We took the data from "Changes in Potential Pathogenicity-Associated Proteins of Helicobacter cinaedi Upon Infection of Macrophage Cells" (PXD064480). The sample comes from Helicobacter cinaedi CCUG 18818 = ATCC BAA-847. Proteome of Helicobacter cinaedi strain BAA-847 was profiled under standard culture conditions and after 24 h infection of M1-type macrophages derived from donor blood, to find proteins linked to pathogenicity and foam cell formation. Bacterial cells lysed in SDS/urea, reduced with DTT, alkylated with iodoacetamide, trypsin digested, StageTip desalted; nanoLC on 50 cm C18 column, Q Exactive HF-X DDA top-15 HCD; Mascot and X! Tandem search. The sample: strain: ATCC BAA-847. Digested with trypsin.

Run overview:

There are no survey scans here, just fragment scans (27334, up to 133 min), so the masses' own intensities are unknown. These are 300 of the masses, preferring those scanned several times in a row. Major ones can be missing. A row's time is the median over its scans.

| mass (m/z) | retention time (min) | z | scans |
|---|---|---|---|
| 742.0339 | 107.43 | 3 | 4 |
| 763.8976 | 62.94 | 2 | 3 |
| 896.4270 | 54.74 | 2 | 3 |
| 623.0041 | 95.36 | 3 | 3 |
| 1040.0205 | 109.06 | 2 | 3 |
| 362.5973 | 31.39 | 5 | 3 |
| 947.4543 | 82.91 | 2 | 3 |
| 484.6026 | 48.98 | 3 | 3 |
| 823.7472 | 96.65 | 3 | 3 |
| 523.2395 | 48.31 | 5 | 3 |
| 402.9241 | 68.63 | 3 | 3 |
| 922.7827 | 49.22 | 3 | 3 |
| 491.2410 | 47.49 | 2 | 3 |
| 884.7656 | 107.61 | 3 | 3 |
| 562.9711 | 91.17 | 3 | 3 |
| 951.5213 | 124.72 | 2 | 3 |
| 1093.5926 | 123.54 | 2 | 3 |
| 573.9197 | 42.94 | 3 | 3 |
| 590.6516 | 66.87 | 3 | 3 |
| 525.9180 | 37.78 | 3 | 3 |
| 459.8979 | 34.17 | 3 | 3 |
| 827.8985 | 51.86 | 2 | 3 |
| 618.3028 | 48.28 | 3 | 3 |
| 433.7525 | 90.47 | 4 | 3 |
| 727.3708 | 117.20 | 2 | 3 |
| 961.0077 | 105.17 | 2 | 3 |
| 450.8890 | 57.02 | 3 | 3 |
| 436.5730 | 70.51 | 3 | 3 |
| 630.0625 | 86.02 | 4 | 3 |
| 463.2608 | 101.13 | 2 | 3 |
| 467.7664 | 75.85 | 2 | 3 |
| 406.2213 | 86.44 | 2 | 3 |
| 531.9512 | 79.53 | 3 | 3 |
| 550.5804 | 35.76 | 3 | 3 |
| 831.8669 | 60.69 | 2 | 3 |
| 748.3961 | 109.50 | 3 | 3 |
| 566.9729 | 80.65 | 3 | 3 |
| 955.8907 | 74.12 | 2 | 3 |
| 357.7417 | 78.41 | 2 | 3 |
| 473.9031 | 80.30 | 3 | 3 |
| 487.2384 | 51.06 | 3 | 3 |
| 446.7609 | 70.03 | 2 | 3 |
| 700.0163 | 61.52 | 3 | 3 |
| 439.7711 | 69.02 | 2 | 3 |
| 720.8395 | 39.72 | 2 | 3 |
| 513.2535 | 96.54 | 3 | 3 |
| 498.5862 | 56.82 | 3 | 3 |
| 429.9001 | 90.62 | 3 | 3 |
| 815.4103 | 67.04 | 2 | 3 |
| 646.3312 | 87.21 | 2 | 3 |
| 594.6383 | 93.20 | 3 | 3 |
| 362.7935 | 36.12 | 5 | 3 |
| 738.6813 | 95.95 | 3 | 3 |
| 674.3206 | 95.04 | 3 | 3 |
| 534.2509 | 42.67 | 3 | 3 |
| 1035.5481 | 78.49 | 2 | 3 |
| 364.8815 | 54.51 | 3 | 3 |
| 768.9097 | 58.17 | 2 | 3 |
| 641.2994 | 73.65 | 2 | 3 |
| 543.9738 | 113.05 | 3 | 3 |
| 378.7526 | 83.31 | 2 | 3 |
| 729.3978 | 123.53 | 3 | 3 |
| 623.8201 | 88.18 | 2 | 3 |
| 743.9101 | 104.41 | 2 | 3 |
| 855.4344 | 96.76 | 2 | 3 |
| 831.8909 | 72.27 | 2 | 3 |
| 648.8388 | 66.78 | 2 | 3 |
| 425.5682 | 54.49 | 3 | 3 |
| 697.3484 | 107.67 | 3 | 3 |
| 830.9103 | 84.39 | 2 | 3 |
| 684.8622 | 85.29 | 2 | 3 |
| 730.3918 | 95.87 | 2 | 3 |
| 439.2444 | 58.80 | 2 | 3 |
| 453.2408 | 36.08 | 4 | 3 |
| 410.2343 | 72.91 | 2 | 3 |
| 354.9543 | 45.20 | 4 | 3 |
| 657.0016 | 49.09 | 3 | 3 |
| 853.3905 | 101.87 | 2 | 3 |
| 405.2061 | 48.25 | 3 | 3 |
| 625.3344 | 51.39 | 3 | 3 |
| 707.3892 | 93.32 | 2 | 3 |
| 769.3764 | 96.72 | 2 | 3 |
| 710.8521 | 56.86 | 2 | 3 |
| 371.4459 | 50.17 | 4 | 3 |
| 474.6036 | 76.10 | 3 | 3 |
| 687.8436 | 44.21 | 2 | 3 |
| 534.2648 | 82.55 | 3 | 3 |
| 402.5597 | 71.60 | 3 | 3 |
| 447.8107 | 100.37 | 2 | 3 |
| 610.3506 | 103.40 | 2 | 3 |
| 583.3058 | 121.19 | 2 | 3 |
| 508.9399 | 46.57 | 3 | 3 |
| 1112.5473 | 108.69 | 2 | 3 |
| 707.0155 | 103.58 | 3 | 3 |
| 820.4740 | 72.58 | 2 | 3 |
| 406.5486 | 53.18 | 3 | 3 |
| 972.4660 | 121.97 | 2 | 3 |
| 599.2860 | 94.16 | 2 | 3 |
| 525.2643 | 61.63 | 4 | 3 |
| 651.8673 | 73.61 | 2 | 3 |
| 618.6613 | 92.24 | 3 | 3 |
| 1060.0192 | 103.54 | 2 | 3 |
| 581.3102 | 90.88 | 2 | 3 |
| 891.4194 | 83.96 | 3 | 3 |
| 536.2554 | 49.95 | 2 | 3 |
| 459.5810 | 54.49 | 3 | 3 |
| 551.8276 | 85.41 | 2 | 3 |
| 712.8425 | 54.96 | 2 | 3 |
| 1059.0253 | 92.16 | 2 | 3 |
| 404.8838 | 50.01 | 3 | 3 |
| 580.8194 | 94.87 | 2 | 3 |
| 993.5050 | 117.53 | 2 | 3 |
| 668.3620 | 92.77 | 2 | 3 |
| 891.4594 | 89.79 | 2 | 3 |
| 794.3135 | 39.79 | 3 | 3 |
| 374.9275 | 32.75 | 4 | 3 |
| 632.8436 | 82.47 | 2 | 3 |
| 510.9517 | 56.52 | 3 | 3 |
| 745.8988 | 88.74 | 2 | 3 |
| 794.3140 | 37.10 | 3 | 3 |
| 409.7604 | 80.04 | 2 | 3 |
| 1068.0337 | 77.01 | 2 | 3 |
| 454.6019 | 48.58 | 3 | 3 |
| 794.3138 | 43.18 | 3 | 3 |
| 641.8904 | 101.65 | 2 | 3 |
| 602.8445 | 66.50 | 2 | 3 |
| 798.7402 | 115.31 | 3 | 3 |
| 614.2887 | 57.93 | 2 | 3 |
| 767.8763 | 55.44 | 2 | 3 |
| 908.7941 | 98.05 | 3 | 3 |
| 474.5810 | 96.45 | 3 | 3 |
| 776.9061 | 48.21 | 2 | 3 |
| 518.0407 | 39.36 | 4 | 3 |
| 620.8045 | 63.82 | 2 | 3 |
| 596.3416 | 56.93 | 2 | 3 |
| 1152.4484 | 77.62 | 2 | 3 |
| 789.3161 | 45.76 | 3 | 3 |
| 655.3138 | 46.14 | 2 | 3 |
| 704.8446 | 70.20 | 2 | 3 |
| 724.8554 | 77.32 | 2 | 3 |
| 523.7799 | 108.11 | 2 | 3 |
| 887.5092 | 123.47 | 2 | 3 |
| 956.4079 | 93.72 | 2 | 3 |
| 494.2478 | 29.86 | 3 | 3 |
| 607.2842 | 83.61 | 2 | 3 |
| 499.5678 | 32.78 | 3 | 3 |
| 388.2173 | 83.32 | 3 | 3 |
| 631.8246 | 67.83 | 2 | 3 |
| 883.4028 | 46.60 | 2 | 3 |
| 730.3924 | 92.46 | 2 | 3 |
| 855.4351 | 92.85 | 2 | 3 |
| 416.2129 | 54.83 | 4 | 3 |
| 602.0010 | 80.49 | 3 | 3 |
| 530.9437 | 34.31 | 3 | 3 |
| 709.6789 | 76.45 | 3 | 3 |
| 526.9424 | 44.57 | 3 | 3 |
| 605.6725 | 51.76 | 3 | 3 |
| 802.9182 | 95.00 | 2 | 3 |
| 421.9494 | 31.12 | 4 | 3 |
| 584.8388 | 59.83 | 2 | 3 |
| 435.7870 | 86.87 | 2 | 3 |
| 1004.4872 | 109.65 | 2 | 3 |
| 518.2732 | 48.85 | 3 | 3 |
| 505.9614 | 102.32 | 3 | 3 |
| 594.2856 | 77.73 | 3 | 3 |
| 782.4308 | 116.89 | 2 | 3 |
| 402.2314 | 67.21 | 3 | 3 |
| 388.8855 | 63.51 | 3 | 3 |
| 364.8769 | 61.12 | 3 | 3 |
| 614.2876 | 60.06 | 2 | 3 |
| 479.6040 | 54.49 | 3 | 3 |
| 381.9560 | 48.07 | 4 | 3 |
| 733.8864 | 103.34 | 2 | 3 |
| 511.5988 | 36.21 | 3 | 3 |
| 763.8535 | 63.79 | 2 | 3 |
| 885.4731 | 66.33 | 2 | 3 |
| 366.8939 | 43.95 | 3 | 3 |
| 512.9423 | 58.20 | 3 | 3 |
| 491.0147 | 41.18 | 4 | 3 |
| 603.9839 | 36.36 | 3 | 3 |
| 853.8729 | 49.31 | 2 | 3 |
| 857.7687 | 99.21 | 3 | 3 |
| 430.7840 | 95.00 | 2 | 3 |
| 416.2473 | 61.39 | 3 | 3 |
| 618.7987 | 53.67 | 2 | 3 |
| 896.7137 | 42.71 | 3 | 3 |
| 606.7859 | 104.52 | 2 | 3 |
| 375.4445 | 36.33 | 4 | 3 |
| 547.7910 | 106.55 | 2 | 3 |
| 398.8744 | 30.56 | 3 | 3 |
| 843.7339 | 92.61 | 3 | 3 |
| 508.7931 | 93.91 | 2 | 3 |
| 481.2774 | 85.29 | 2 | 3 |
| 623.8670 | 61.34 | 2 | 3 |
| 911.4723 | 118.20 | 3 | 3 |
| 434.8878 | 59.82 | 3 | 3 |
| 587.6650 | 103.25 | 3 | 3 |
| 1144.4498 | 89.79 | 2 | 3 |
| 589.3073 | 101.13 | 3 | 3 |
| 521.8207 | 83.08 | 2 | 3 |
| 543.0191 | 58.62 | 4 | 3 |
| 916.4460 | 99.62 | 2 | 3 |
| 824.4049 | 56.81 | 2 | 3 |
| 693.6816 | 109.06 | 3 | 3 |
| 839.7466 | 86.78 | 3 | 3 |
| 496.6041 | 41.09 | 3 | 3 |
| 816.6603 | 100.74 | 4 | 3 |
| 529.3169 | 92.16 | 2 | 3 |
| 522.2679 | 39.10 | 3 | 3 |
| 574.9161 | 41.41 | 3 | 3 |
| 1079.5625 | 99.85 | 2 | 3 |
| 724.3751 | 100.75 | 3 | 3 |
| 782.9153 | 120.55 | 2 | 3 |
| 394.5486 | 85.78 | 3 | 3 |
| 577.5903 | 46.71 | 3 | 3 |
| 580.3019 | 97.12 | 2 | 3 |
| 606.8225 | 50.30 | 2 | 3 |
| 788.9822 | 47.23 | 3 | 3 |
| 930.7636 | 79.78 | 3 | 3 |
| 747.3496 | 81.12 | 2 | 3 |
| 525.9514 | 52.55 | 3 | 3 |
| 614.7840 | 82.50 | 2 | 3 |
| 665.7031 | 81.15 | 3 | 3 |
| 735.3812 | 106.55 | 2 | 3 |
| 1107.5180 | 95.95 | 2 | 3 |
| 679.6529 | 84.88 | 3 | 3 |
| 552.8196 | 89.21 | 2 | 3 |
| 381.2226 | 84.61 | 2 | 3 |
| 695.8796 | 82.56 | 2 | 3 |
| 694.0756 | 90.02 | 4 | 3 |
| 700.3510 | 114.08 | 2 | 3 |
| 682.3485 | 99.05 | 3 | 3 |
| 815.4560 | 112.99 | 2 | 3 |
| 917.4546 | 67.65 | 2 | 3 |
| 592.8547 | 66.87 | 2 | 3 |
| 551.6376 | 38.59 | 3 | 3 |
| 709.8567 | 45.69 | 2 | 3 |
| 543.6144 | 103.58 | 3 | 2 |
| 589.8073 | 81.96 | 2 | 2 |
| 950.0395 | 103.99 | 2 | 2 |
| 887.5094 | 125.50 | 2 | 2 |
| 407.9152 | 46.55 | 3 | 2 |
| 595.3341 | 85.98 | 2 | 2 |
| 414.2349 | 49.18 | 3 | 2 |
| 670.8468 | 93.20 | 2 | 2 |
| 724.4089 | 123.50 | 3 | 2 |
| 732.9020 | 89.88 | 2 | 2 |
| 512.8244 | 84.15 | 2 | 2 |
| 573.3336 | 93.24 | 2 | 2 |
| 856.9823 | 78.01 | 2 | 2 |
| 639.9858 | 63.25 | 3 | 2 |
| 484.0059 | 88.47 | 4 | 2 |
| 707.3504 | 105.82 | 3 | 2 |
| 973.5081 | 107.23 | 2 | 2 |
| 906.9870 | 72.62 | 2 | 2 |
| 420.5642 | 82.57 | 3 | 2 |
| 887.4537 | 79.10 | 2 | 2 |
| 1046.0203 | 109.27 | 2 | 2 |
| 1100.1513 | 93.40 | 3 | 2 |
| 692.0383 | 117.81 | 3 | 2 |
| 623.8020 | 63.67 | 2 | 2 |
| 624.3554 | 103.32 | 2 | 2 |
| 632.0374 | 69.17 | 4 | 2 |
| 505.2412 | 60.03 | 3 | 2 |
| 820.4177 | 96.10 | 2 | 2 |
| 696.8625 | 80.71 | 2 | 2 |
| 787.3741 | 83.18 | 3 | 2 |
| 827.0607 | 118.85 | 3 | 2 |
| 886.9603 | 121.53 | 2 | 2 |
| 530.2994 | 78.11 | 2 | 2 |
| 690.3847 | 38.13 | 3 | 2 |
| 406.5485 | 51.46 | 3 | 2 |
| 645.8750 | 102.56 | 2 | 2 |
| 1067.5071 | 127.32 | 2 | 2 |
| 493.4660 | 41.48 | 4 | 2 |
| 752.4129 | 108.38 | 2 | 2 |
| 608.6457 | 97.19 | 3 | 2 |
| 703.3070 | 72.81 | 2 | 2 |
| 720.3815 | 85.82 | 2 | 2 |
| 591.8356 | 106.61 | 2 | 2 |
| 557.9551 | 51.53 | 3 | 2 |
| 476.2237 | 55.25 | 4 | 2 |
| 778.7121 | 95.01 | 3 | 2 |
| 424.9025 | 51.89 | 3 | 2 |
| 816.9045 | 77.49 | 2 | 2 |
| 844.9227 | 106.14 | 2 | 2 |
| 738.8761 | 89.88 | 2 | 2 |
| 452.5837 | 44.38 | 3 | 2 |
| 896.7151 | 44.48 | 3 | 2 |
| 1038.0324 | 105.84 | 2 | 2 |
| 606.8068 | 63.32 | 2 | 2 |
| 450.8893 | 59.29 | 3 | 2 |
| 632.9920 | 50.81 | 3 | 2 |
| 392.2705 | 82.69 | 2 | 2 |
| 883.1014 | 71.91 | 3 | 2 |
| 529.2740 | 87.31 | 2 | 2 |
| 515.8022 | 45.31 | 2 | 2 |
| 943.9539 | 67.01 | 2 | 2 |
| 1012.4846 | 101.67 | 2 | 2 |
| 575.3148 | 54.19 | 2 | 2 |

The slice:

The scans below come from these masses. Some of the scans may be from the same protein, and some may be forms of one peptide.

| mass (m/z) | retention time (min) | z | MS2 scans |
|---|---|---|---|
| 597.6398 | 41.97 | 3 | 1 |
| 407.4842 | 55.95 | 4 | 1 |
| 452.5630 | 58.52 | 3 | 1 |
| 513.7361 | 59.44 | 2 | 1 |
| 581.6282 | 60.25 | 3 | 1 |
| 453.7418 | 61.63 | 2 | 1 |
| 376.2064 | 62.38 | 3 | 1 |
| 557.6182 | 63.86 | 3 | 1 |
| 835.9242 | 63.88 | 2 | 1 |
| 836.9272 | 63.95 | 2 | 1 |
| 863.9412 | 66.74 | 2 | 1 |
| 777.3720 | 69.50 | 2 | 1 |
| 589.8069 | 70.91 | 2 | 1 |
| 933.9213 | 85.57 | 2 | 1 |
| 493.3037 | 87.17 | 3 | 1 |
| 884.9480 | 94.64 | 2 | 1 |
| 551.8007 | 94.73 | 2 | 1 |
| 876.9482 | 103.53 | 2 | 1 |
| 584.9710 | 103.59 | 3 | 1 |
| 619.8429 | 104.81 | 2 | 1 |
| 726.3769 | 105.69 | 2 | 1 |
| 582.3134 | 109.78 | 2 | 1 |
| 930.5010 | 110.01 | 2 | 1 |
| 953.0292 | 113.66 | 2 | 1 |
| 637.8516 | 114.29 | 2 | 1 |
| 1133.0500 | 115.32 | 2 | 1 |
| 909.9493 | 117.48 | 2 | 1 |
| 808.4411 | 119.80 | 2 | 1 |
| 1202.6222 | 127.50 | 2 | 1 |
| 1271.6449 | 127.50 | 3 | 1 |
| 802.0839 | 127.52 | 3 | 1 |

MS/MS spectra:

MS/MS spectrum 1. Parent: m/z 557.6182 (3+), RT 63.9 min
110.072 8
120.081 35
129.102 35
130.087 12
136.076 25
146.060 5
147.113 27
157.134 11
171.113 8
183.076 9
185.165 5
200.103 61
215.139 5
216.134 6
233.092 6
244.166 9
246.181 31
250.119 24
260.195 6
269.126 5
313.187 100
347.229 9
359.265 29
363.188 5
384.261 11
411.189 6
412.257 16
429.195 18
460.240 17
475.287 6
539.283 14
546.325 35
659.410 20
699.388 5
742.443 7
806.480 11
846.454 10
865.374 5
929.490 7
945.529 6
Peak identities: {"147.113": "y1 +K", "260.195": "y2 +I", "347.229": "y3 +S", "475.287": "y4 +Q", "546.325": "y5 +A", "659.410": "y6 +I", "806.480": "y7 +F", "865.374": "b7", "129.102": "y1-H2O", "130.087": "y1-NH3", "250.119": "a2", "313.187": "int IAQ", "120.081": "Imm-F", "136.076": "Imm-Y"}
Top candidate: NYSKDQEFIAQSIK (firm)
From: Outer membrane assembly lipoprotein YfiO (yfiO, A0ABN0BCL8)

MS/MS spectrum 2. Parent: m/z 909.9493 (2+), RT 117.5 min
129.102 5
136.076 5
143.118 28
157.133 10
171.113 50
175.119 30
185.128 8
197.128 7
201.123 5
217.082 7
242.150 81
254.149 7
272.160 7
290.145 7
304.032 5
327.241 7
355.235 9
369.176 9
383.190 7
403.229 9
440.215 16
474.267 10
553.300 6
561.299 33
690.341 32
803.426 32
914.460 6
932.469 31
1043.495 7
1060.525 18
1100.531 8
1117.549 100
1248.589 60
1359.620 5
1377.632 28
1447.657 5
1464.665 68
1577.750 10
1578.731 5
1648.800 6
Peak identities: {"175.119": "y1 +R", "290.145": "y2 +D", "403.229": "y3 +L", "474.267": "y4 +A", "561.299": "y5 +S", "690.341": "y6 +E", "803.426": "y7 +I", "932.469": "y8 +E", "1060.525": "y9 +Q", "1117.549": "y10 +G", "1248.589": "y11 +M", "1377.632": "y12 +E", "1464.665": "y13 +S", "1577.750": "y14 +L", "171.113": "b2 +AV", "242.150": "b3 +A", "355.235": "b4 +L", "914.460": "y8-H2O", "1043.495": "y9-NH3", "1100.531": "y10-NH3", "1359.620": "y12-H2O", "553.300": "b6-H2O", "143.118": "a2", "327.241": "a4", "157.133": "int AL-CO", "185.128": "int AL", "201.123": "int LS", "217.082": "int SE", "254.149": "int ALS-H2O", "272.160": "int ALS"}
Top candidate: AVALSEMGQEIESALDR (firm)
From: 3-octaprenyl-4-hydroxybenzoate carboxy-lyase (ubiD, A0AAI8MMD2)

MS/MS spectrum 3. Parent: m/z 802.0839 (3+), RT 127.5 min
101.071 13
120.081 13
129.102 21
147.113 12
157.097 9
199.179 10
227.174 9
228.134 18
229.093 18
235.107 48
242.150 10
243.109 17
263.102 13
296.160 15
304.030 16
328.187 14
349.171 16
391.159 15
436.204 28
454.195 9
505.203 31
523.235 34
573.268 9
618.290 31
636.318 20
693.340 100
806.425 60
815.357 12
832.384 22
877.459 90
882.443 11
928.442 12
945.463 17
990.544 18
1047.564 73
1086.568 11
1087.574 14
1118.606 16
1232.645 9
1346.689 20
Peak identities: {"147.113": "y1 +K", "349.171": "y3 +SD", "436.204": "y4 +S", "523.235": "y5 +S", "636.318": "y6 +L", "693.340": "y7 +G", "806.425": "y8 +L", "877.459": "y9 +A", "990.544": "y10 +L", "1047.564": "y11 +G", "1118.606": "y12 +A", "1232.645": "y13 +N", "1346.689": "y14 +N", "263.102": "b2 +DF", "391.159": "b3 +Q", "505.203": "b4 +N", "618.290": "b5 +I", "832.384": "b7 +DV", "945.463": "b8 +L", "129.102": "y1-H2O", "815.357": "b7-NH3", "928.442": "b8-NH3", "235.107": "a2", "199.179": "int LI-CO", "227.174": "int LI", "228.134": "int NI", "229.093": "int NN", "242.150": "int AGL", "243.109": "int QN", "328.187": "int IDV", "101.071": "Imm-Q", "120.081": "Imm-F"}
Top candidate: DFQNIDVLINNAGLALGLSSSDK (firm)
From: Oxidoreductase (sdh, A0AAI8QGU8)

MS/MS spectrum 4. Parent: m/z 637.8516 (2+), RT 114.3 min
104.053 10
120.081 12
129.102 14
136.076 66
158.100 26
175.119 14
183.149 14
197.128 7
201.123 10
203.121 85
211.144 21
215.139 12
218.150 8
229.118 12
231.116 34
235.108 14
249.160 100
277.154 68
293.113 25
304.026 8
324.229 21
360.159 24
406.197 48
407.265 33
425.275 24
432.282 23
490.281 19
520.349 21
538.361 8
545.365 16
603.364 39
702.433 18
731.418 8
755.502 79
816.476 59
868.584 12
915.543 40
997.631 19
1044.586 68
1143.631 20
Peak identities: {"175.119": "y1 +R", "490.281": "y4 +ALM", "603.364": "y5 +I", "702.433": "y6 +V", "816.476": "y7 +N", "915.543": "y8 +V", "1044.586": "y9 +E", "231.116": "b2 +MV", "360.159": "b3 +E", "203.121": "a2", "104.053": "Imm-M"}
Top candidate: MVEVNVIALMR (firm)
From: Oxidoreductase (sdh, A0AAI8QGU8)
Probably mixed in: IYEIPIITIAK/2 at m/z 637.39, with y2 218.150, b2 277.154, b3 406.197, y4 432.282, y5 545.365, y7 755.502, y8 868.584, y9 997.631

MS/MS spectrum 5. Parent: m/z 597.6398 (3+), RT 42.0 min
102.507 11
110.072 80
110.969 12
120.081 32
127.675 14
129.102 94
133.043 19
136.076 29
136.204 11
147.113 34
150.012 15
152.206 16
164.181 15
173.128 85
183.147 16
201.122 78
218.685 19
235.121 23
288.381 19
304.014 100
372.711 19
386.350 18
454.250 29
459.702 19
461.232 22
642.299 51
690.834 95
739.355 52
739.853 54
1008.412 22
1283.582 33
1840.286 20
Peak identities: {"147.113": "y1 +K", "1283.582": "y11", "642.299": "y11++", "690.834": "y12++ +P", "739.355": "y13++ +P", "201.122": "b2 +SL", "129.102": "y1-H2O", "173.128": "a2", "110.072": "Imm-H", "739.853": "y13++ isotope"}
Top candidate: SLIPPPQQESHNTTNK (good)
From: Glycosyltransferase, group 2 family protein (HCBAA847_0146, A0AAI8MKU4)

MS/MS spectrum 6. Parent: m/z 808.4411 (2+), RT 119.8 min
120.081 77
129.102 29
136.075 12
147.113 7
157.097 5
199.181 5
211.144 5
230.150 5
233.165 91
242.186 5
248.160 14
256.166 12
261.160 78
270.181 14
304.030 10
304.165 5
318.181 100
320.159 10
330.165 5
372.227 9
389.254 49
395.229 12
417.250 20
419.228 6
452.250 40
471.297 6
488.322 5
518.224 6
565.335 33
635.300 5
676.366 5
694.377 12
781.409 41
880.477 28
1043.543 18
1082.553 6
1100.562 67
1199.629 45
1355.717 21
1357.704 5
Peak identities: {"147.113": "y1 +K", "248.160": "y2 +T", "395.229": "y3 +F", "452.250": "y4 +G", "565.335": "y5 +L", "694.377": "y6 +E", "781.409": "y7 +S", "880.477": "y8 +V", "1043.543": "y9 +Y", "1100.562": "y10 +G", "1199.629": "y11 +V", "1355.717": "y13 +GV", "261.160": "b2 +FL", "318.181": "b3 +G", "417.250": "b4 +V", "129.102": "y1-H2O", "230.150": "y2-H2O", "676.366": "y6-H2O", "1082.553": "y10-H2O", "233.165": "a2", "389.254": "a4", "157.097": "int GV", "256.166": "int GVV", "270.181": "int LGV", "320.159": "int VGY", "330.165": "int SEL", "419.228": "int VVGY", "120.081": "Imm-F", "136.075": "Imm-Y"}
Top candidate: FLGVVGYVSELGFTK (firm)
From: Glycosyltransferase, group 2 family protein (HCBAA847_0146, A0AAI8MKU4)

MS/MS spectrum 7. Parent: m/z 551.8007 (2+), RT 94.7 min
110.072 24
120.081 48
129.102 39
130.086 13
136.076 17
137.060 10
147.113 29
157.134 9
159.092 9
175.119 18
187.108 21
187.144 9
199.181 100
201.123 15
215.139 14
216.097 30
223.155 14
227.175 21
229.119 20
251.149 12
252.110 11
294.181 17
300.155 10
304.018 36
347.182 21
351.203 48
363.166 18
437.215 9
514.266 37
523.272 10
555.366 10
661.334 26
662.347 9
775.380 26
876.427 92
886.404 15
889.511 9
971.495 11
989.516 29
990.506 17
Peak identities: {"147.113": "y1 +K", "294.181": "y2 +F", "351.203": "y3 +G", "514.266": "y4 +Y", "661.334": "y5 +F", "775.380": "y6 +N", "876.427": "y7 +T", "989.516": "y8 +L", "227.175": "b2 +IL", "129.102": "y1-H2O", "130.086": "y1-NH3", "971.495": "y8-H2O", "199.181": "a2", "187.144": "int LT-CO", "215.139": "int LT", "216.097": "int TN", "363.166": "int TNF", "120.081": "Imm-F", "136.076": "Imm-Y"}
Top candidate: ILTNFYGFK (firm)
From: Outer membrane assembly lipoprotein YfiO (yfiO, A0ABN0BCL8)

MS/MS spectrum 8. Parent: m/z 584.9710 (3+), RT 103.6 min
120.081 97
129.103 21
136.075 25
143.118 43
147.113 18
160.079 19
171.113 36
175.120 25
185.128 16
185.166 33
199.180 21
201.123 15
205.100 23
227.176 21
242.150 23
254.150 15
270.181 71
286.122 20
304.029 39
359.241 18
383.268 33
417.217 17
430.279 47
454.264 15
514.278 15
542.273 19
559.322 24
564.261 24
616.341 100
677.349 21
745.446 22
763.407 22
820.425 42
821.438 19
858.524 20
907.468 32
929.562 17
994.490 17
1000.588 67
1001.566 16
Peak identities: {"175.120": "y1 +R", "359.241": "y3 +IA", "430.279": "y4 +A", "559.322": "y5 +E", "616.341": "y6 +G", "763.407": "y7 +F", "820.425": "y8 +G", "907.468": "y9 +S", "994.490": "y10 +S", "417.217": "b4", "286.122": "b3-H2O", "205.100": "a2", "185.128": "int AL", "199.180": "int LI-CO", "227.176": "int LI", "120.081": "Imm-F"}
Top candidate: MTALITGASSGFGEAIAR (firm)
From: Oxidoreductase (sdh, A0AAI8QGU8)

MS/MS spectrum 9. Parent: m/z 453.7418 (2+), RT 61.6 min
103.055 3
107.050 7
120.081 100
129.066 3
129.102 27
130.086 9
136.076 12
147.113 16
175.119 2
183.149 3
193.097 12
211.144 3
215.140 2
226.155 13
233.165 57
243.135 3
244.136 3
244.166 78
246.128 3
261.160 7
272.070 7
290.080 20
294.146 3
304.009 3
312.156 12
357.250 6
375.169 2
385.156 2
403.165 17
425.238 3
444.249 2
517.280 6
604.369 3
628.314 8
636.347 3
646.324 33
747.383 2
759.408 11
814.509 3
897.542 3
Peak identities: {"147.113": "y1 +K", "244.166": "y2 +P", "357.250": "y3 +I", "517.280": "y4 +C(+57.02)", "646.324": "y5 +E", "759.408": "y6 +I", "261.160": "b2 +FI", "129.102": "y1-H2O", "130.086": "y1-NH3", "226.155": "y2-H2O", "628.314": "y5-H2O", "233.165": "a2", "183.149": "int IP-CO", "211.144": "int IP", "215.140": "int IE-CO", "243.135": "int IE", "272.070": "int EC(+57.02)-H2O", "290.080": "int EC(+57.02)", "385.156": "int IEC(+57.02)-H2O", "403.165": "int IEC(+57.02)", "120.081": "Imm-F"}
Top candidate: FIEC(+57.02)IPK (firm)
From: 3-octaprenyl-4-hydroxybenzoate carboxy-lyase (ubiD, A0AAI8MMD2)

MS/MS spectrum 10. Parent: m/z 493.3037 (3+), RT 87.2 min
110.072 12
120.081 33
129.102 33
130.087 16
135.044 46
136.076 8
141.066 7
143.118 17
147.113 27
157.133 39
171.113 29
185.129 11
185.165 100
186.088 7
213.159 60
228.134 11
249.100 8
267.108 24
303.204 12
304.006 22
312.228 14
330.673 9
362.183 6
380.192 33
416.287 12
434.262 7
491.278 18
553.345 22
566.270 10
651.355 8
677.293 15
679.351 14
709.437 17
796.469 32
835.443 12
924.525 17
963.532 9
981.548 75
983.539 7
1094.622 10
Peak identities: {"147.113": "y1 +K", "303.204": "y3 +GV", "416.287": "y4 +L", "553.345": "y5 +H", "709.437": "y7 +GV", "796.469": "y8 +S", "434.262": "y9++ +A", "924.525": "y10 +G", "981.548": "y11 +G", "491.278": "y11++", "1094.622": "y12 +I", "213.159": "b2 +LV", "312.228": "b3 +V", "129.102": "y1-H2O", "130.087": "y1-NH3", "963.532": "y11-H2O", "185.165": "a2", "143.118": "int VA-CO", "157.133": "int AI-CO", "171.113": "int VA", "185.129": "int AI", "186.088": "int GGA", "228.134": "int IGG", "110.072": "Imm-H"}
Top candidate: LVVAIGGASGVHLGVK at M+1 (firm)
From: 3-octaprenyl-4-hydroxybenzoate carboxy-lyase (ubiD, A0AAI8MMD2)

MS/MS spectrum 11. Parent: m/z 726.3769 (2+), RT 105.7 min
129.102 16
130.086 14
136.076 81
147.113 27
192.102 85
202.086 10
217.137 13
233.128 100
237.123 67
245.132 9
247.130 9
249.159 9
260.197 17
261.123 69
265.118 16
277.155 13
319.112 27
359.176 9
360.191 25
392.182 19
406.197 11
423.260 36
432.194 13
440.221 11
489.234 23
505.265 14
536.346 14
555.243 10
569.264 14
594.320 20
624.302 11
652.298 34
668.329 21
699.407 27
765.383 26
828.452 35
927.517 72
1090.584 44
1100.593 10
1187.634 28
Peak identities: {"147.113": "y1 +K", "260.197": "y2 +I", "423.260": "y3 +Y", "536.346": "y4 +I", "699.407": "y5 +Y", "828.452": "y6 +E", "927.517": "y7 +V", "1090.584": "y8 +Y", "1187.634": "y9 +P", "594.320": "y9++", "265.118": "b2 +YT", "624.302": "b5 +PYV", "129.102": "y1-H2O", "130.086": "y1-NH3", "237.123": "a2", "233.128": "int PY-CO", "249.159": "int YI-CO", "261.123": "int PY", "277.155": "int YI", "360.191": "int PYV", "392.182": "int YVE", "406.197": "int EYI", "440.221": "int YIY", "489.234": "int PYVE", "505.265": "int VEYI", "555.243": "int YVEY", "569.264": "int EYIY", "652.298": "int PYVEY", "765.383": "int PYVEYI", "136.076": "Imm-Y"}
Top candidate: YTPYVEYIYIK (firm)
From: Outer membrane assembly lipoprotein YfiO (yfiO, A0ABN0BCL8)

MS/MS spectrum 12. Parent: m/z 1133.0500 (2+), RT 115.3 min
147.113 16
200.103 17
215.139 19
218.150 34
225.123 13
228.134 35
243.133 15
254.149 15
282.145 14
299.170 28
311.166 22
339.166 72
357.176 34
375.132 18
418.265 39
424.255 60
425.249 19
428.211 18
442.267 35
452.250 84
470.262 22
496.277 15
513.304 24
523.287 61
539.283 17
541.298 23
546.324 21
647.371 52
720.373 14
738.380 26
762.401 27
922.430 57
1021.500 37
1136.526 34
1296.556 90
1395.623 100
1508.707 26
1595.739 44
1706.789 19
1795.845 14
Peak identities: {"147.113": "y1 +K", "218.150": "y2 +A", "418.265": "y4 +SI", "546.324": "y5 +Q", "647.371": "y6 +T", "762.401": "y7 +D", "922.430": "y8 +C(+57.02)", "1021.500": "y9 +V", "1136.526": "y10 +D", "1296.556": "y11 +C(+57.02)", "1395.623": "y12 +V", "1508.707": "y13 +I", "1595.739": "y14 +S", "243.133": "b2 +EL", "357.176": "b4 +GG", "470.262": "b5 +L", "541.298": "b6 +A", "225.123": "b2-H2O", "282.145": "b3-H2O", "339.166": "b4-H2O", "452.250": "b5-H2O", "523.287": "b6-H2O", "738.380": "b8-H2O", "215.139": "a2", "442.267": "a5", "513.304": "a6", "200.103": "int AQ", "228.134": "int LGG", "299.170": "int GGLA", "375.132": "int VC(+57.02)D"}
Top candidate: ELGGLAQSIVC(+57.02)DVC(+57.02)DTQSIAK at M+1 (firm)
From: Oxidoreductase (sdh, A0AAI8QGU8)

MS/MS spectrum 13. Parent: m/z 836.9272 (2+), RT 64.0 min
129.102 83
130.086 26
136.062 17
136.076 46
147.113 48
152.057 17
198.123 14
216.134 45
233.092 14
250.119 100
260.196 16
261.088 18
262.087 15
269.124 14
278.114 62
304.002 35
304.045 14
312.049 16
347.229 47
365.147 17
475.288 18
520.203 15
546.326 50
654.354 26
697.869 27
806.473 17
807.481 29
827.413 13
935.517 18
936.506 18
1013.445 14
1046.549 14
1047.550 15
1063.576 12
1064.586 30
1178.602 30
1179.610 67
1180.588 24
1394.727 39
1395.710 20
Peak identities: {"147.113": "y1 +K", "260.196": "y2 +I", "347.229": "y3 +S", "475.288": "y4 +Q", "546.326": "y5 +A", "806.473": "y7 +FI", "935.517": "y8 +E", "1063.576": "y9 +Q", "1178.602": "y10 +D", "278.114": "b2 +NY", "365.147": "b3 +S", "129.102": "y1-H2O", "130.086": "y1-NH3", "1046.549": "y9-NH3", "261.088": "b2-NH3", "250.119": "a2", "827.413": "parent-NH3++", "198.123": "int SK-H2O", "216.134": "int SK", "520.203": "int DQEF", "136.076": "Imm-Y", "807.481": "y7 isotope", "1047.550": "y9-NH3 isotope", "1064.586": "y9 isotope", "1179.610": "y10 isotope"}
Top candidate: NYSKDQEFIAQSIK at M+2 (firm)
From: Outer membrane assembly lipoprotein YfiO (yfiO, A0ABN0BCL8)

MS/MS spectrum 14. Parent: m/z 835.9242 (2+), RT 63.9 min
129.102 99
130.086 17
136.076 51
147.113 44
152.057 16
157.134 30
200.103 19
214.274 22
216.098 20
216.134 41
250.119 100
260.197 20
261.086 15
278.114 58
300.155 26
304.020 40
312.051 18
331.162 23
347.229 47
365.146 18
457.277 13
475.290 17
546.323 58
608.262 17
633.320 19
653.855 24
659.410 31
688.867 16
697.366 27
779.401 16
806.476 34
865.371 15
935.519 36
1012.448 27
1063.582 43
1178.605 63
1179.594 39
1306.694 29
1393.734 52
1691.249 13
Same neutral mass as scan 1, at another charge and at about the same time. The peaks in common include scan 1's b7, y1, y2, y3, y4, y5, y6 and y7.
Peak identities: {"147.113": "y1 +K", "260.197": "y2 +I", "347.229": "y3 +S", "475.290": "y4 +Q", "546.323": "y5 +A", "659.410": "y6 +I", "806.476": "y7 +F", "935.519": "y8 +E", "1063.582": "y9 +Q", "1178.605": "y10 +D", "1306.694": "y11 +K", "653.855": "y11++", "1393.734": "y12 +S", "697.366": "y12++", "278.114": "b2 +NY", "365.146": "b3 +S", "608.262": "b5 +KD", "865.371": "b7 +QE", "129.102": "y1-H2O", "130.086": "y1-NH3", "457.277": "y4-H2O", "261.086": "b2-NH3", "250.119": "a2", "200.103": "int AQ", "216.098": "int QS", "216.134": "int SK", "331.162": "int SKD", "136.076": "Imm-Y"}
Top candidate: NYSKDQEFIAQSIK (firm)
From: Outer membrane assembly lipoprotein YfiO (yfiO, A0ABN0BCL8)

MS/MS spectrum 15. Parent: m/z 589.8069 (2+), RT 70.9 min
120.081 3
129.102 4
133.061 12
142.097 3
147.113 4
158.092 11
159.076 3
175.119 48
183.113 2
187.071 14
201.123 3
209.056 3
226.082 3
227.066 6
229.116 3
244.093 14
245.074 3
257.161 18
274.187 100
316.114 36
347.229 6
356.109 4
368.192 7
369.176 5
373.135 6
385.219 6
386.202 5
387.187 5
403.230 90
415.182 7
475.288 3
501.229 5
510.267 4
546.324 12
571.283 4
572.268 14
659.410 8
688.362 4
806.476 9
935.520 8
Relative to scan 1, the neutral mass is about 492.23 Da lighter. Shared peaks include that scan's y1, y3, y4, y5, y6 and y7. Moved by the same mass: that scan's b7 to 373.135 (b3 here).
Peak identities: {"147.113": "y1 +K", "347.229": "y3 +SI", "475.288": "y4 +Q", "546.324": "y5 +A", "659.410": "y6 +I", "806.476": "y7 +F", "935.520": "y8 +E", "244.093": "b2 +DQ", "373.135": "b3 +E", "129.102": "y1-H2O", "226.082": "b2-H2O", "227.066": "b2-NH3", "356.109": "b3-NH3", "120.081": "Imm-F"}
Top candidate: DQEFIAQSIK (firm)
From: Outer membrane assembly lipoprotein YfiO (yfiO, A0ABN0BCL8)

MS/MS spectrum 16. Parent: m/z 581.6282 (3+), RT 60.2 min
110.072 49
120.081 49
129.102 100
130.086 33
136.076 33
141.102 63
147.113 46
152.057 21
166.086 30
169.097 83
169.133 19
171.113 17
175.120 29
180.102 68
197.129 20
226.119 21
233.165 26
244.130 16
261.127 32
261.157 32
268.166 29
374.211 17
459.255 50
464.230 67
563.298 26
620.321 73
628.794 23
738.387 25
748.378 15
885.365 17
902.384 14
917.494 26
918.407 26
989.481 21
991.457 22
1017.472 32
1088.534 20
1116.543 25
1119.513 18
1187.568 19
Peak identities: {"175.120": "y1 +R", "464.230": "y4 +SMA", "563.298": "y5 +V", "620.321": "y6 +G", "748.378": "y7 +Q", "991.457": "y9 +EN", "1119.513": "y10 +Q", "628.794": "y11++ +H", "261.127": "b2 +LM(+15.99)", "374.211": "b3 +L", "197.129": "b2-CH4SO", "226.119": "int GVS-H2O", "244.130": "int GVS", "110.072": "Imm-H"}
Top candidate: LM(+15.99)LIHQENQGVSMAR (firm)
From: Glycosyltransferase, group 2 family protein (HCBAA847_0146, A0AAI8MKU4)

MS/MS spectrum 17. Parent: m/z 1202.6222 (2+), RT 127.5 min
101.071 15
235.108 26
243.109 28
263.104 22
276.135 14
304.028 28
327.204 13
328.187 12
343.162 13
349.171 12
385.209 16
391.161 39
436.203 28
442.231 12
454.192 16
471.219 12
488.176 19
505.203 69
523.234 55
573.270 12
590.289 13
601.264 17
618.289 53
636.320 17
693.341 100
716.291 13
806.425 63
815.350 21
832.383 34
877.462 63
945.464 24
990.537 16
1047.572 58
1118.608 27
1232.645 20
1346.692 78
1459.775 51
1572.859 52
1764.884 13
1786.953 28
The same neutral mass as scan 3, in a different charge state and at about the same time. The peaks in common include that scan's y7, y8, y9, y10, y11, y12, y13 and y14.
Peak identities: {"349.171": "y3 +SDK", "436.203": "y4 +S", "523.234": "y5 +S", "636.320": "y6 +L", "693.341": "y7 +G", "806.425": "y8 +L", "877.462": "y9 +A", "990.537": "y10 +L", "1047.572": "y11 +G", "1118.608": "y12 +A", "1232.645": "y13 +N", "1346.692": "y14 +N", "1459.775": "y15 +I", "1572.859": "y16 +L", "1786.953": "y18 +DV", "263.104": "b2 +DF", "391.161": "b3 +Q", "505.203": "b4 +N", "618.289": "b5 +I", "832.383": "b7 +DV", "945.464": "b8 +L", "488.176": "b4-NH3", "601.264": "b5-NH3", "716.291": "b6-NH3", "815.350": "b7-NH3", "235.108": "a2", "590.289": "a5", "243.109": "int QN", "276.135": "int FQ", "328.187": "int IDV", "343.162": "int NID", "442.231": "int NIDV", "471.219": "int QNID", "101.071": "Imm-Q"}
Top candidate: DFQNIDVLINNAGLALGLSSSDK (firm)
From: Oxidoreductase (sdh, A0AAI8QGU8)

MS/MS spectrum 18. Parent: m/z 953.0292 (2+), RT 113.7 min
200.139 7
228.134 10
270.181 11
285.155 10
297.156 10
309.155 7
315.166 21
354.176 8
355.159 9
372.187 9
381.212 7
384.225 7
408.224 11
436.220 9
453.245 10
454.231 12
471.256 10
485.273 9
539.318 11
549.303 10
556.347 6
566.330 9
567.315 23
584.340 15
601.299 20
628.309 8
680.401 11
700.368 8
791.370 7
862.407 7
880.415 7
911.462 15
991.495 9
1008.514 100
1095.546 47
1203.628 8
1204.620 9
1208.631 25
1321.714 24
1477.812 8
Peak identities: {"381.212": "y3 +YAK", "601.299": "y5 +GY", "700.368": "y6 +V", "911.462": "y8 +PN", "1008.514": "y9 +P", "1095.546": "y10 +S", "1208.631": "y11 +I", "1321.714": "y12 +I", "1477.812": "y14 +GV", "315.166": "b3 +LSN", "485.273": "b5 +LG", "584.340": "b6 +V", "200.139": "y2-H2O", "991.495": "y9-NH3", "297.156": "b3-H2O", "566.330": "b6-H2O", "567.315": "b6-NH3", "680.401": "b7-NH3", "556.347": "a6", "228.134": "int NL", "270.181": "int LGV", "285.155": "int NLG", "309.155": "int PPN", "372.187": "int SNLG", "384.225": "int NLGV", "408.224": "int PPNV", "628.309": "int PPNVGY"}
Top candidate: LSNLGVIISPPNVGYYAK (firm)
From: 3-octaprenyl-4-hydroxybenzoate carboxy-lyase (ubiD, A0AAI8MMD2)

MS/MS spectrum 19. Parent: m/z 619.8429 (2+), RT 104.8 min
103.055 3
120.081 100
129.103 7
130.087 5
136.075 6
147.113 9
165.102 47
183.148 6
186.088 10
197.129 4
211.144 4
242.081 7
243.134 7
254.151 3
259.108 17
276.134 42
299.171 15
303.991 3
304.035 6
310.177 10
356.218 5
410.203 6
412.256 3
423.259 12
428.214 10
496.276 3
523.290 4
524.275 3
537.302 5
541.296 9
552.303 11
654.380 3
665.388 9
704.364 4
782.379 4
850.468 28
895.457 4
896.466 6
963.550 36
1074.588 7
Peak identities: {"147.113": "y1 +K", "310.177": "y2 +Y", "423.259": "y3 +L", "552.303": "y4 +E", "665.388": "y5 +I", "850.468": "y7 +GQ", "963.550": "y8 +L", "276.134": "b2 +FQ", "129.103": "y1-H2O", "130.087": "y1-NH3", "1074.588": "y9-NH3", "537.302": "y9-H2O++", "259.108": "b2-NH3", "186.088": "int GQ", "243.134": "int IE", "299.171": "int QLG", "356.218": "int IEL", "412.256": "int LGQI", "428.214": "int GQIE", "120.081": "Imm-F", "136.075": "Imm-Y"}
Top candidate: FQLGQIELYK (firm)
From: Outer membrane assembly lipoprotein YfiO (yfiO, A0ABN0BCL8)

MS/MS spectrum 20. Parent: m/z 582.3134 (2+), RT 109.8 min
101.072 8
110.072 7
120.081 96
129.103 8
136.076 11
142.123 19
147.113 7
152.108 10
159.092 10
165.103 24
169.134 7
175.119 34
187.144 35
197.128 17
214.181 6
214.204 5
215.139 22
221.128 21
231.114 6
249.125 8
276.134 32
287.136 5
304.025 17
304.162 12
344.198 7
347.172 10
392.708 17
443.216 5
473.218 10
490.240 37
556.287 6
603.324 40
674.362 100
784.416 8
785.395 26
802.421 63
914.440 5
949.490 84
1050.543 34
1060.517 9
Peak identities: {"175.119": "y1 +R", "304.162": "y2 +E", "490.240": "y3 +W", "603.324": "y4 +L", "674.362": "y5 +A", "802.421": "y6 +Q", "949.490": "y7 +F", "1050.543": "y8 +T", "215.139": "b2 +LT", "287.136": "y2-NH3", "473.218": "y3-NH3", "784.416": "y6-H2O", "785.395": "y6-NH3", "392.708": "y6-H2O++", "197.128": "b2-H2O", "344.198": "b3-H2O", "187.144": "a2", "221.128": "int TF-CO", "231.114": "int TF-H2O", "249.125": "int TF", "276.134": "int FQ", "347.172": "int FQA", "101.072": "Imm-Q", "120.081": "Imm-F", "159.092": "Imm-W"}
Top candidate: LTFQALWER (firm)
From: Glycosyltransferase, group 2 family protein (HCBAA847_0146, A0AAI8MKU4)

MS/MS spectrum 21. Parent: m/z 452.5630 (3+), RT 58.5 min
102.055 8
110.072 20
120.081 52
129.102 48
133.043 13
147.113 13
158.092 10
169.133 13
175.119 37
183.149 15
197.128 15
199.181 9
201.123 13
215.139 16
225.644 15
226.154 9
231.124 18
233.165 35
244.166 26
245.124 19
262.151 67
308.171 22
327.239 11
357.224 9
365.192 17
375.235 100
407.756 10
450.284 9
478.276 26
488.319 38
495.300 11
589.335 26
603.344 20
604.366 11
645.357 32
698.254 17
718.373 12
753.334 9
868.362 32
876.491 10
Peak identities: {"175.119": "y1 +R", "262.151": "y2 +S", "375.235": "y3 +I", "488.319": "y4 +L", "603.344": "y5 +D", "718.373": "y6 +D", "308.171": "b3 +VAH", "365.192": "b4 +G", "478.276": "b5 +L", "753.334": "b7 +C(+57.02)D", "868.362": "b8 +D", "158.092": "y1-NH3", "245.124": "y2-NH3", "357.224": "y3-H2O", "450.284": "a5", "201.123": "int IS", "110.072": "Imm-H", "133.043": "Imm-C(cam)"}
Top candidate: VAHGLC(+57.02)DDLISR (firm)
From: 3-octaprenyl-4-hydroxybenzoate carboxy-lyase (ubiD, A0AAI8MMD2)

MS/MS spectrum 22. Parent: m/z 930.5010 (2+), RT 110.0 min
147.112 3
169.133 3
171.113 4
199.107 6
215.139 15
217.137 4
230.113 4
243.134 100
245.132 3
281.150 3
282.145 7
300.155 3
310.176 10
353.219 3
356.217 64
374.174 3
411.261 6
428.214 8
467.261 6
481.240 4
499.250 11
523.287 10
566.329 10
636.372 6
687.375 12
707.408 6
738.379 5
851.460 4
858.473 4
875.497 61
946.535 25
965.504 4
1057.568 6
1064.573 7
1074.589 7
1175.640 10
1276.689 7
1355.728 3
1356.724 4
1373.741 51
Peak identities: {"147.112": "y1 +K", "310.176": "y2 +Y", "523.287": "y4 +NV", "636.372": "y5 +L", "707.408": "y6 +A", "875.497": "y8 +PA", "946.535": "y9 +A", "1074.589": "y10 +Q", "1175.640": "y11 +T", "1276.689": "y12 +T", "1373.741": "y13 +P", "687.375": "y13++", "243.134": "b2 +LE", "356.217": "b3 +L", "858.473": "y8-NH3", "1057.568": "y10-NH3", "1355.728": "y13-H2O", "1356.724": "y13-NH3", "215.139": "a2", "171.113": "int PT-CO", "199.107": "int PT", "217.137": "int LM-CO", "230.113": "int TQ", "245.132": "int LM", "282.145": "int PTT-H2O", "300.155": "int PTT", "353.219": "int PAAL", "374.174": "int ELM", "428.214": "int PTTQ", "467.261": "int PAALN", "499.250": "int PTTQA", "566.329": "int PAALNV"}
Top candidate: LELMPTTQAPAALNVYK (firm)
From: Oxidoreductase (sdh, A0AAI8QGU8)

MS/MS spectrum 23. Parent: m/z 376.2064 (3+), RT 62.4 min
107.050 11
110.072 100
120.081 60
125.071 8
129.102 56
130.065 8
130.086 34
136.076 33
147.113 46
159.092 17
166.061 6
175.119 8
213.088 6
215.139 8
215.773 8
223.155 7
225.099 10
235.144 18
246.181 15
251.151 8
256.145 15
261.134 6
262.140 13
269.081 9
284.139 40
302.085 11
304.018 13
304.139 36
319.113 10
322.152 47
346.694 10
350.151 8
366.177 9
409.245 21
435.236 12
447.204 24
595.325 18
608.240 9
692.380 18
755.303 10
Peak identities: {"147.113": "y1 +K", "246.181": "y2 +V", "409.245": "y3 +Y", "595.325": "y4 +W", "692.380": "y5 +P", "346.694": "y5++", "322.152": "b3 +PSH", "435.236": "b4 +I", "129.102": "y1-H2O", "130.086": "y1-NH3", "304.139": "b3-H2O", "223.155": "int HI-CO", "225.099": "int SH", "251.151": "int HI", "256.145": "int PW-CO", "284.139": "int PW", "350.151": "int WY", "447.204": "int PWY", "110.072": "Imm-H", "136.076": "Imm-Y", "159.092": "Imm-W"}
Top candidate: PSHIPWYVK (firm)
From: Outer membrane assembly lipoprotein YfiO (yfiO, A0ABN0BCL8)

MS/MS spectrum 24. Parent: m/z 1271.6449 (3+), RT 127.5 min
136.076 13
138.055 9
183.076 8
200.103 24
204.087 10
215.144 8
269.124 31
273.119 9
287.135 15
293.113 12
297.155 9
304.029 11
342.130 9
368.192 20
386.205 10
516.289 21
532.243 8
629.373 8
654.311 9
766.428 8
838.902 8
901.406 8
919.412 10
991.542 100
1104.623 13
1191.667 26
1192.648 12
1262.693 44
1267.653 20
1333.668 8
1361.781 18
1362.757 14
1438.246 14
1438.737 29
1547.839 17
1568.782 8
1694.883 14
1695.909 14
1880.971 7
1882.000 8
Peak identities: {"516.289": "y4", "629.373": "y5 +I", "766.428": "y6 +H", "991.542": "y8 +PQ", "1104.623": "y9 +L", "1191.667": "y10 +S", "1262.693": "y11 +A", "1361.781": "y12 +V", "1547.839": "y13 +W", "1694.883": "y14 +F", "1267.653": "y22++", "1438.246": "y25++ +PLM", "200.103": "b2 +AQ", "287.135": "b3 +S", "386.205": "b4 +V", "183.076": "b2-NH3", "269.124": "b3-H2O", "368.192": "b4-H2O", "532.243": "b5-NH3", "919.412": "b9-H2O", "293.113": "int YE", "342.130": "int PED", "654.311": "int PEDIAQ", "136.076": "Imm-Y", "1438.737": "y25++ isotope"}
Top candidate: AQSVYEGTTPLMPEDIAQSVFWVASLPQHININR at M+1 (good)
From: Oxidoreductase (sdh, A0AAI8QGU8)

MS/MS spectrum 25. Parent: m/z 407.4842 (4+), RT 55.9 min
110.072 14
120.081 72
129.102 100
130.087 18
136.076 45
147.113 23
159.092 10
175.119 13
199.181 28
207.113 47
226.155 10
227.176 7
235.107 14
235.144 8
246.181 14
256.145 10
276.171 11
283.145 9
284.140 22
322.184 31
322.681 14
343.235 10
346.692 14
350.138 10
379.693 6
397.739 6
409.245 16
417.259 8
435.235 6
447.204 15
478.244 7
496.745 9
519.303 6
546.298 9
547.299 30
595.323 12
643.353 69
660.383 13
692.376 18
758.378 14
Against scan 23, the neutral mass is about 500.31 Da heavier. Recurring here: that scan's y1, y2, y3, y4, y5 and y5++.
Peak identities: {"147.113": "y1 +K", "246.181": "y2 +V", "409.245": "y3 +Y", "595.323": "y4 +W", "692.376": "y5 +P", "346.692": "y5++", "276.171": "b2 +FK", "129.102": "y1-H2O", "130.087": "y1-NH3", "435.235": "int PSHI", "447.204": "int PWY", "547.299": "int PKPSH", "660.383": "int PKPSHI", "110.072": "Imm-H", "120.081": "Imm-F", "136.076": "Imm-Y", "159.092": "Imm-W"}
Top candidate: FKPKPSHIPWYVK (firm)
From: Outer membrane assembly lipoprotein YfiO (yfiO, A0ABN0BCL8)
Probably mixed in: ILSFDPENKR/3 at m/z 406.89, with y1 175.119, b2 227.176, y3 417.259, y4 546.298, y5 643.353, y6 758.378

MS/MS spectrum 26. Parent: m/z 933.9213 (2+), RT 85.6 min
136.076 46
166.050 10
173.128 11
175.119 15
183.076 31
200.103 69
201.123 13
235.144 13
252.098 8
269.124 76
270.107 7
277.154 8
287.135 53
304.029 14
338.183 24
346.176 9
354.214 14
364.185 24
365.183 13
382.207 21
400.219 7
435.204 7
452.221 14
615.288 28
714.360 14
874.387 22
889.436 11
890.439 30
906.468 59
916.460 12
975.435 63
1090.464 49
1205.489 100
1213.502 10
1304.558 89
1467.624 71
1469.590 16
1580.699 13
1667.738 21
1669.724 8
Peak identities: {"175.119": "y1 +R", "338.183": "y2 +Y", "452.221": "y3 +N", "615.288": "y4 +Y", "714.360": "y5 +V", "874.387": "y6 +C(+57.02)", "975.435": "y7 +T", "1090.464": "y8 +D", "1205.489": "y9 +D", "1304.558": "y10 +V", "1467.624": "y11 +Y", "1580.699": "y12 +L", "1667.738": "y13 +S", "200.103": "b2 +AQ", "287.135": "b3 +S", "400.219": "b4 +L", "183.076": "b2-NH3", "269.124": "b3-H2O", "270.107": "b3-NH3", "382.207": "b4-H2O", "173.128": "int SL-CO", "201.123": "int SL", "277.154": "int LY", "346.176": "int SLY-H2O", "364.185": "int SLY", "136.076": "Imm-Y"}
Top candidate: AQSLYVDDTC(+57.02)VYNYR (firm)
From: Glycosyltransferase, group 2 family protein (HCBAA847_0146, A0AAI8MKU4)

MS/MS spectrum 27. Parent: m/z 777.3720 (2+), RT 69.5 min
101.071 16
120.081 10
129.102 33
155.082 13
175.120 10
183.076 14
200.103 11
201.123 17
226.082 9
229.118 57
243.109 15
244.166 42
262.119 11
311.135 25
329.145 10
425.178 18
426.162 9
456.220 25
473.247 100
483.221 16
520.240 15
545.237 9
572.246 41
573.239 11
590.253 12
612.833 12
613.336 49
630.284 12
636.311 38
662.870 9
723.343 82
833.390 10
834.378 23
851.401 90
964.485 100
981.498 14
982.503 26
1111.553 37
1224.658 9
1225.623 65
Peak identities: {"175.120": "y1 +R", "473.247": "y4 +PNS", "636.311": "y5 +Y", "723.343": "y6 +S", "851.401": "y7 +Q", "964.485": "y8 +L", "1111.553": "y9 +F", "329.145": "b3 +EAQ", "590.253": "b5 +NF", "456.220": "y4-NH3", "833.390": "y7-H2O", "834.378": "y7-NH3", "183.076": "b2-H2O", "311.135": "b3-H2O", "425.178": "b4-H2O", "426.162": "b4-NH3", "572.246": "b5-H2O", "200.103": "int AQ", "243.109": "int QN", "262.119": "int NF", "101.071": "Imm-Q", "120.081": "Imm-F"}
Top candidate: EAQNFLQSYPNSR (firm)
From: Outer membrane assembly lipoprotein YfiO (yfiO, A0ABN0BCL8)

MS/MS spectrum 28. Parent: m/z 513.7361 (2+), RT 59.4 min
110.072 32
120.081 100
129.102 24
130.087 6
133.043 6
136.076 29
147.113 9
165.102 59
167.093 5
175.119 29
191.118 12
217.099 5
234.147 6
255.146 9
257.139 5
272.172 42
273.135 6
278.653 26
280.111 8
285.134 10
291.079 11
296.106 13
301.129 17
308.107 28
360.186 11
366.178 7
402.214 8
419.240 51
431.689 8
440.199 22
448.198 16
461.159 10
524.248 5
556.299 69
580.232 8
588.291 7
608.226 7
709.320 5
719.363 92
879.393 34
Peak identities: {"175.119": "y1 +R", "272.172": "y2 +P", "419.240": "y3 +F", "556.299": "y4 +H", "278.653": "y4++", "719.363": "y5 +Y", "360.186": "y5++", "879.393": "y6 +C(+57.02)", "440.199": "y6++", "308.107": "b2 +FC(+57.02)", "608.226": "b4 +YH", "255.146": "y2-NH3", "402.214": "y3-NH3", "431.689": "y6-NH3++", "280.111": "a2", "580.232": "a4", "257.139": "int HF-CO", "273.135": "int YH-CO", "285.134": "int HF", "301.129": "int YH", "448.198": "int YHF", "461.159": "int C(+57.02)YH", "110.072": "Imm-H", "120.081": "Imm-F", "133.043": "Imm-C(cam)", "136.076": "Imm-Y"}
Top candidate: FC(+57.02)YHFPR (firm)
From: Glycosyltransferase, group 2 family protein (HCBAA847_0146, A0AAI8MKU4)

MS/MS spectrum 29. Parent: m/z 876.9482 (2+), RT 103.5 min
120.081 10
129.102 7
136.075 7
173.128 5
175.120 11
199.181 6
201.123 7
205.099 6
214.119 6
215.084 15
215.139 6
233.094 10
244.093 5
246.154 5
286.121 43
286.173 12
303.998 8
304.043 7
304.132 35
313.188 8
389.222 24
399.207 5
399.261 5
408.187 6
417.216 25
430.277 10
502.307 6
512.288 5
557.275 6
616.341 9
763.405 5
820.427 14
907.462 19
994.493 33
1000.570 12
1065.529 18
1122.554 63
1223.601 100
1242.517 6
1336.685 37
Same neutral mass as scan 8, in a different charge state and at about the same time. Recurring here: that scan's b4, y1, y4, y6, y7, y8, y9 and y10.
Peak identities: {"175.120": "y1 +R", "246.154": "y2 +A", "430.277": "y4 +AI", "616.341": "y6 +GE", "763.405": "y7 +F", "820.427": "y8 +G", "907.462": "y9 +S", "994.493": "y10 +S", "1065.529": "y11 +A", "1122.554": "y12 +G", "1223.601": "y13 +T", "1336.685": "y14 +I", "233.094": "b2 +MT", "304.132": "b3 +A", "417.216": "b4 +L", "215.084": "b2-H2O", "286.121": "b3-H2O", "399.207": "b4-H2O", "512.288": "b5-H2O", "205.099": "a2", "389.222": "a4", "215.139": "int IT", "399.261": "int TALI", "120.081": "Imm-F"}
Top candidate: MTALITGASSGFGEAIAR (firm)
From: Oxidoreductase (sdh, A0AAI8QGU8)

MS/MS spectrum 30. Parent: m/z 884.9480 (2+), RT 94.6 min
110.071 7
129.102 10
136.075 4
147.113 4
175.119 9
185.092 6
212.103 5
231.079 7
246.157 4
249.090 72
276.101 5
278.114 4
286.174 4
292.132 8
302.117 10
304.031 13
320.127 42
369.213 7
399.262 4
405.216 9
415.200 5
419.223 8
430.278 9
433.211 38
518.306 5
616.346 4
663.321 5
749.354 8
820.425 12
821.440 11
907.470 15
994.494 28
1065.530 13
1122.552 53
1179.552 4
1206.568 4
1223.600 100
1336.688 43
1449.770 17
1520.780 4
Against scan 8, the neutral mass is about 15.99 Da heavier. Shared peaks include that scan's y1, y4, y6, y8, y9 and y10. Shifted by that mass: that scan's b4 to 433.211.
Peak identities: {"175.119": "y1 +R", "246.157": "y2 +A", "430.278": "y4 +AI", "616.346": "y6 +GE", "820.425": "y8 +GF", "907.470": "y9 +S", "994.494": "y10 +S", "1065.530": "y11 +A", "1122.552": "y12 +G", "1223.600": "y13 +T", "1336.688": "y14 +I", "1449.770": "y15 +L", "249.090": "b2 +M(+15.99)T", "320.127": "b3 +A", "433.211": "b4 +L", "1206.568": "y13-NH3", "185.092": "b2-CH4SO", "231.079": "b2-H2O", "302.117": "b3-H2O", "369.213": "b4-CH4SO", "415.200": "b4-H2O", "292.132": "a3", "405.216": "a4", "286.174": "int TAL", "399.262": "int TALI"}
Top candidate: M(+15.99)TALITGASSGFGEAIAR (firm)
From: Oxidoreductase (sdh, A0AAI8QGU8)

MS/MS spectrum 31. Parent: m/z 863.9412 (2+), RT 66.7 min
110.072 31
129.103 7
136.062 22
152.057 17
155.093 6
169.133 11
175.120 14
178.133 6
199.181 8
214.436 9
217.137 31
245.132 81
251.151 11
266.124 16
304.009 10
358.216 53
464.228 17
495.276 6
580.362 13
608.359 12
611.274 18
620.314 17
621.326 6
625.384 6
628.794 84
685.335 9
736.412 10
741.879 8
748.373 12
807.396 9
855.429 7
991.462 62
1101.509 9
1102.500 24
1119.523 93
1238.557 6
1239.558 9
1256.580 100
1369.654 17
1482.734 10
Compared with scan 16, this peptide measures about 15.99 Da lighter. The peaks in common include that scan's y1, y4, y6, y7, y9, y10 and y11++. Moved by the same mass: scan 16's b2 to 245.132, b3 to 358.216.
Peak identities: {"175.120": "y1 +R", "464.228": "y4 +SMA", "620.314": "y6 +GV", "748.373": "y7 +Q", "991.462": "y9 +EN", "1119.523": "y10 +Q", "1256.580": "y11 +H", "628.794": "y11++", "1369.654": "y12 +I", "685.335": "y12++", "1482.734": "y13 +L", "741.879": "y13++", "807.396": "y14++ +M", "245.132": "b2 +LM", "358.216": "b3 +L", "608.359": "b5 +IH", "736.412": "b6 +Q", "1101.509": "y10-H2O", "1102.500": "y10-NH3", "1238.557": "y11-H2O", "1239.558": "y11-NH3", "217.137": "a2", "580.362": "a5", "855.429": "parent-NH3++", "251.151": "int IH", "266.124": "int HQ", "495.276": "int MLIH", "110.072": "Imm-H"}
Top candidate: LMLIHQENQGVSMAR (firm)
From: Glycosyltransferase, group 2 family protein (HCBAA847_0146, A0AAI8MKU4)

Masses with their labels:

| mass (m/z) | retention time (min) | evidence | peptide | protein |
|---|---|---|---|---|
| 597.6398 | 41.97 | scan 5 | SLIPPPQQESHNTTNK | Glycosyltransferase, group 2 family protein (A0AAI8MKU4) |
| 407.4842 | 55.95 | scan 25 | FKPKPSHIPWYVK | yfiO |
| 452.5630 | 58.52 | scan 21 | VAHGLC(+57.02)DDLISR | ubiD |
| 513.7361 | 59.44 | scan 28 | FC(+57.02)YHFPR | Glycosyltransferase, group 2 family protein (A0AAI8MKU4) |
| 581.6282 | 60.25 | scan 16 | LM(+15.99)LIHQENQGVSMAR | Glycosyltransferase, group 2 family protein (A0AAI8MKU4) |
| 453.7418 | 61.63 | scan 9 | FIEC(+57.02)IPK | ubiD |
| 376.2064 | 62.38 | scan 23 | PSHIPWYVK | yfiO |
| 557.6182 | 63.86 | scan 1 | NYSKDQEFIAQSIK | yfiO |
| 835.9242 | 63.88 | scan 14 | NYSKDQEFIAQSIK | yfiO |
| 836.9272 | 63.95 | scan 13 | NYSKDQEFIAQSIK at M+2 | yfiO |
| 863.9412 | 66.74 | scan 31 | LMLIHQENQGVSMAR | Glycosyltransferase, group 2 family protein (A0AAI8MKU4) |
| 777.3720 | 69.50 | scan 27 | EAQNFLQSYPNSR | yfiO |
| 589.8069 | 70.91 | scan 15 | DQEFIAQSIK | yfiO |
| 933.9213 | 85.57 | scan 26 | AQSLYVDDTC(+57.02)VYNYR | Glycosyltransferase, group 2 family protein (A0AAI8MKU4) |
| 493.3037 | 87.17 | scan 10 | LVVAIGGASGVHLGVK at M+1 | ubiD |
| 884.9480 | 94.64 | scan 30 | M(+15.99)TALITGASSGFGEAIAR | sdh |
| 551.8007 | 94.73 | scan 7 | ILTNFYGFK | yfiO |
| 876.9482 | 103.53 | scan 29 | MTALITGASSGFGEAIAR | sdh |
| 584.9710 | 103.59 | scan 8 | MTALITGASSGFGEAIAR | sdh |
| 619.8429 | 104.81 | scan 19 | FQLGQIELYK | yfiO |
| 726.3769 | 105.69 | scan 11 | YTPYVEYIYIK | yfiO |
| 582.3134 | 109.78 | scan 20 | LTFQALWER | Glycosyltransferase, group 2 family protein (A0AAI8MKU4) |
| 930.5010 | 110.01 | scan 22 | LELMPTTQAPAALNVYK | sdh |
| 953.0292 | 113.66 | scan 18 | LSNLGVIISPPNVGYYAK | ubiD |
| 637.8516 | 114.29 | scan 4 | MVEVNVIALMR | sdh |
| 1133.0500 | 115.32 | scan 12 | ELGGLAQSIVC(+57.02)DVC(+57.02)DTQSIAK at M+1 | sdh |
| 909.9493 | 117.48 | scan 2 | AVALSEMGQEIESALDR | ubiD |
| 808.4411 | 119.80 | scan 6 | FLGVVGYVSELGFTK | Glycosyltransferase, group 2 family protein (A0AAI8MKU4) |
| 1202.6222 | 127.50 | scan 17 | DFQNIDVLINNAGLALGLSSSDK | sdh |
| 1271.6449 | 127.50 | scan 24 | AQSVYEGTTPLMPEDIAQSVFWVASLPQHININR at M+1 | sdh |
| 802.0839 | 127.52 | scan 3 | DFQNIDVLINNAGLALGLSSSDK | sdh |

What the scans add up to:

- Scans 1, 7, 11, 13, 14, 15, 19, 23, 25 and 27: 8 peptides of Outer membrane assembly lipoprotein YfiO (yfiO, A0ABN0BCL8). These scans cover residues 111-167 and 197-209 of its 213 residues.
- Scans 2, 9, 10, 18 and 21: 5 peptides of 3-octaprenyl-4-hydroxybenzoate carboxy-lyase (ubiD, A0AAI8MMD2). These scans cover residues 6-28, 42-58, 100-111 and 143-160 of its 194 residues.
- Scans 3, 4, 8, 12, 17, 22, 24, 29 and 30: 6 peptides of Oxidoreductase (sdh, A0AAI8QGU8). These scans cover residues 1-18, 43-63, 71-93, 102-112 and 197-247 of its 251 residues.
- Scans 5, 6, 16, 20, 26, 28 and 31: 6 peptides of Glycosyltransferase, group 2 family protein (HCBAA847_0146, A0AAI8MKU4). These scans cover residues 66-80, 91-106, 223-237, 300-314, 330-336 and 346-354 of its 363 residues.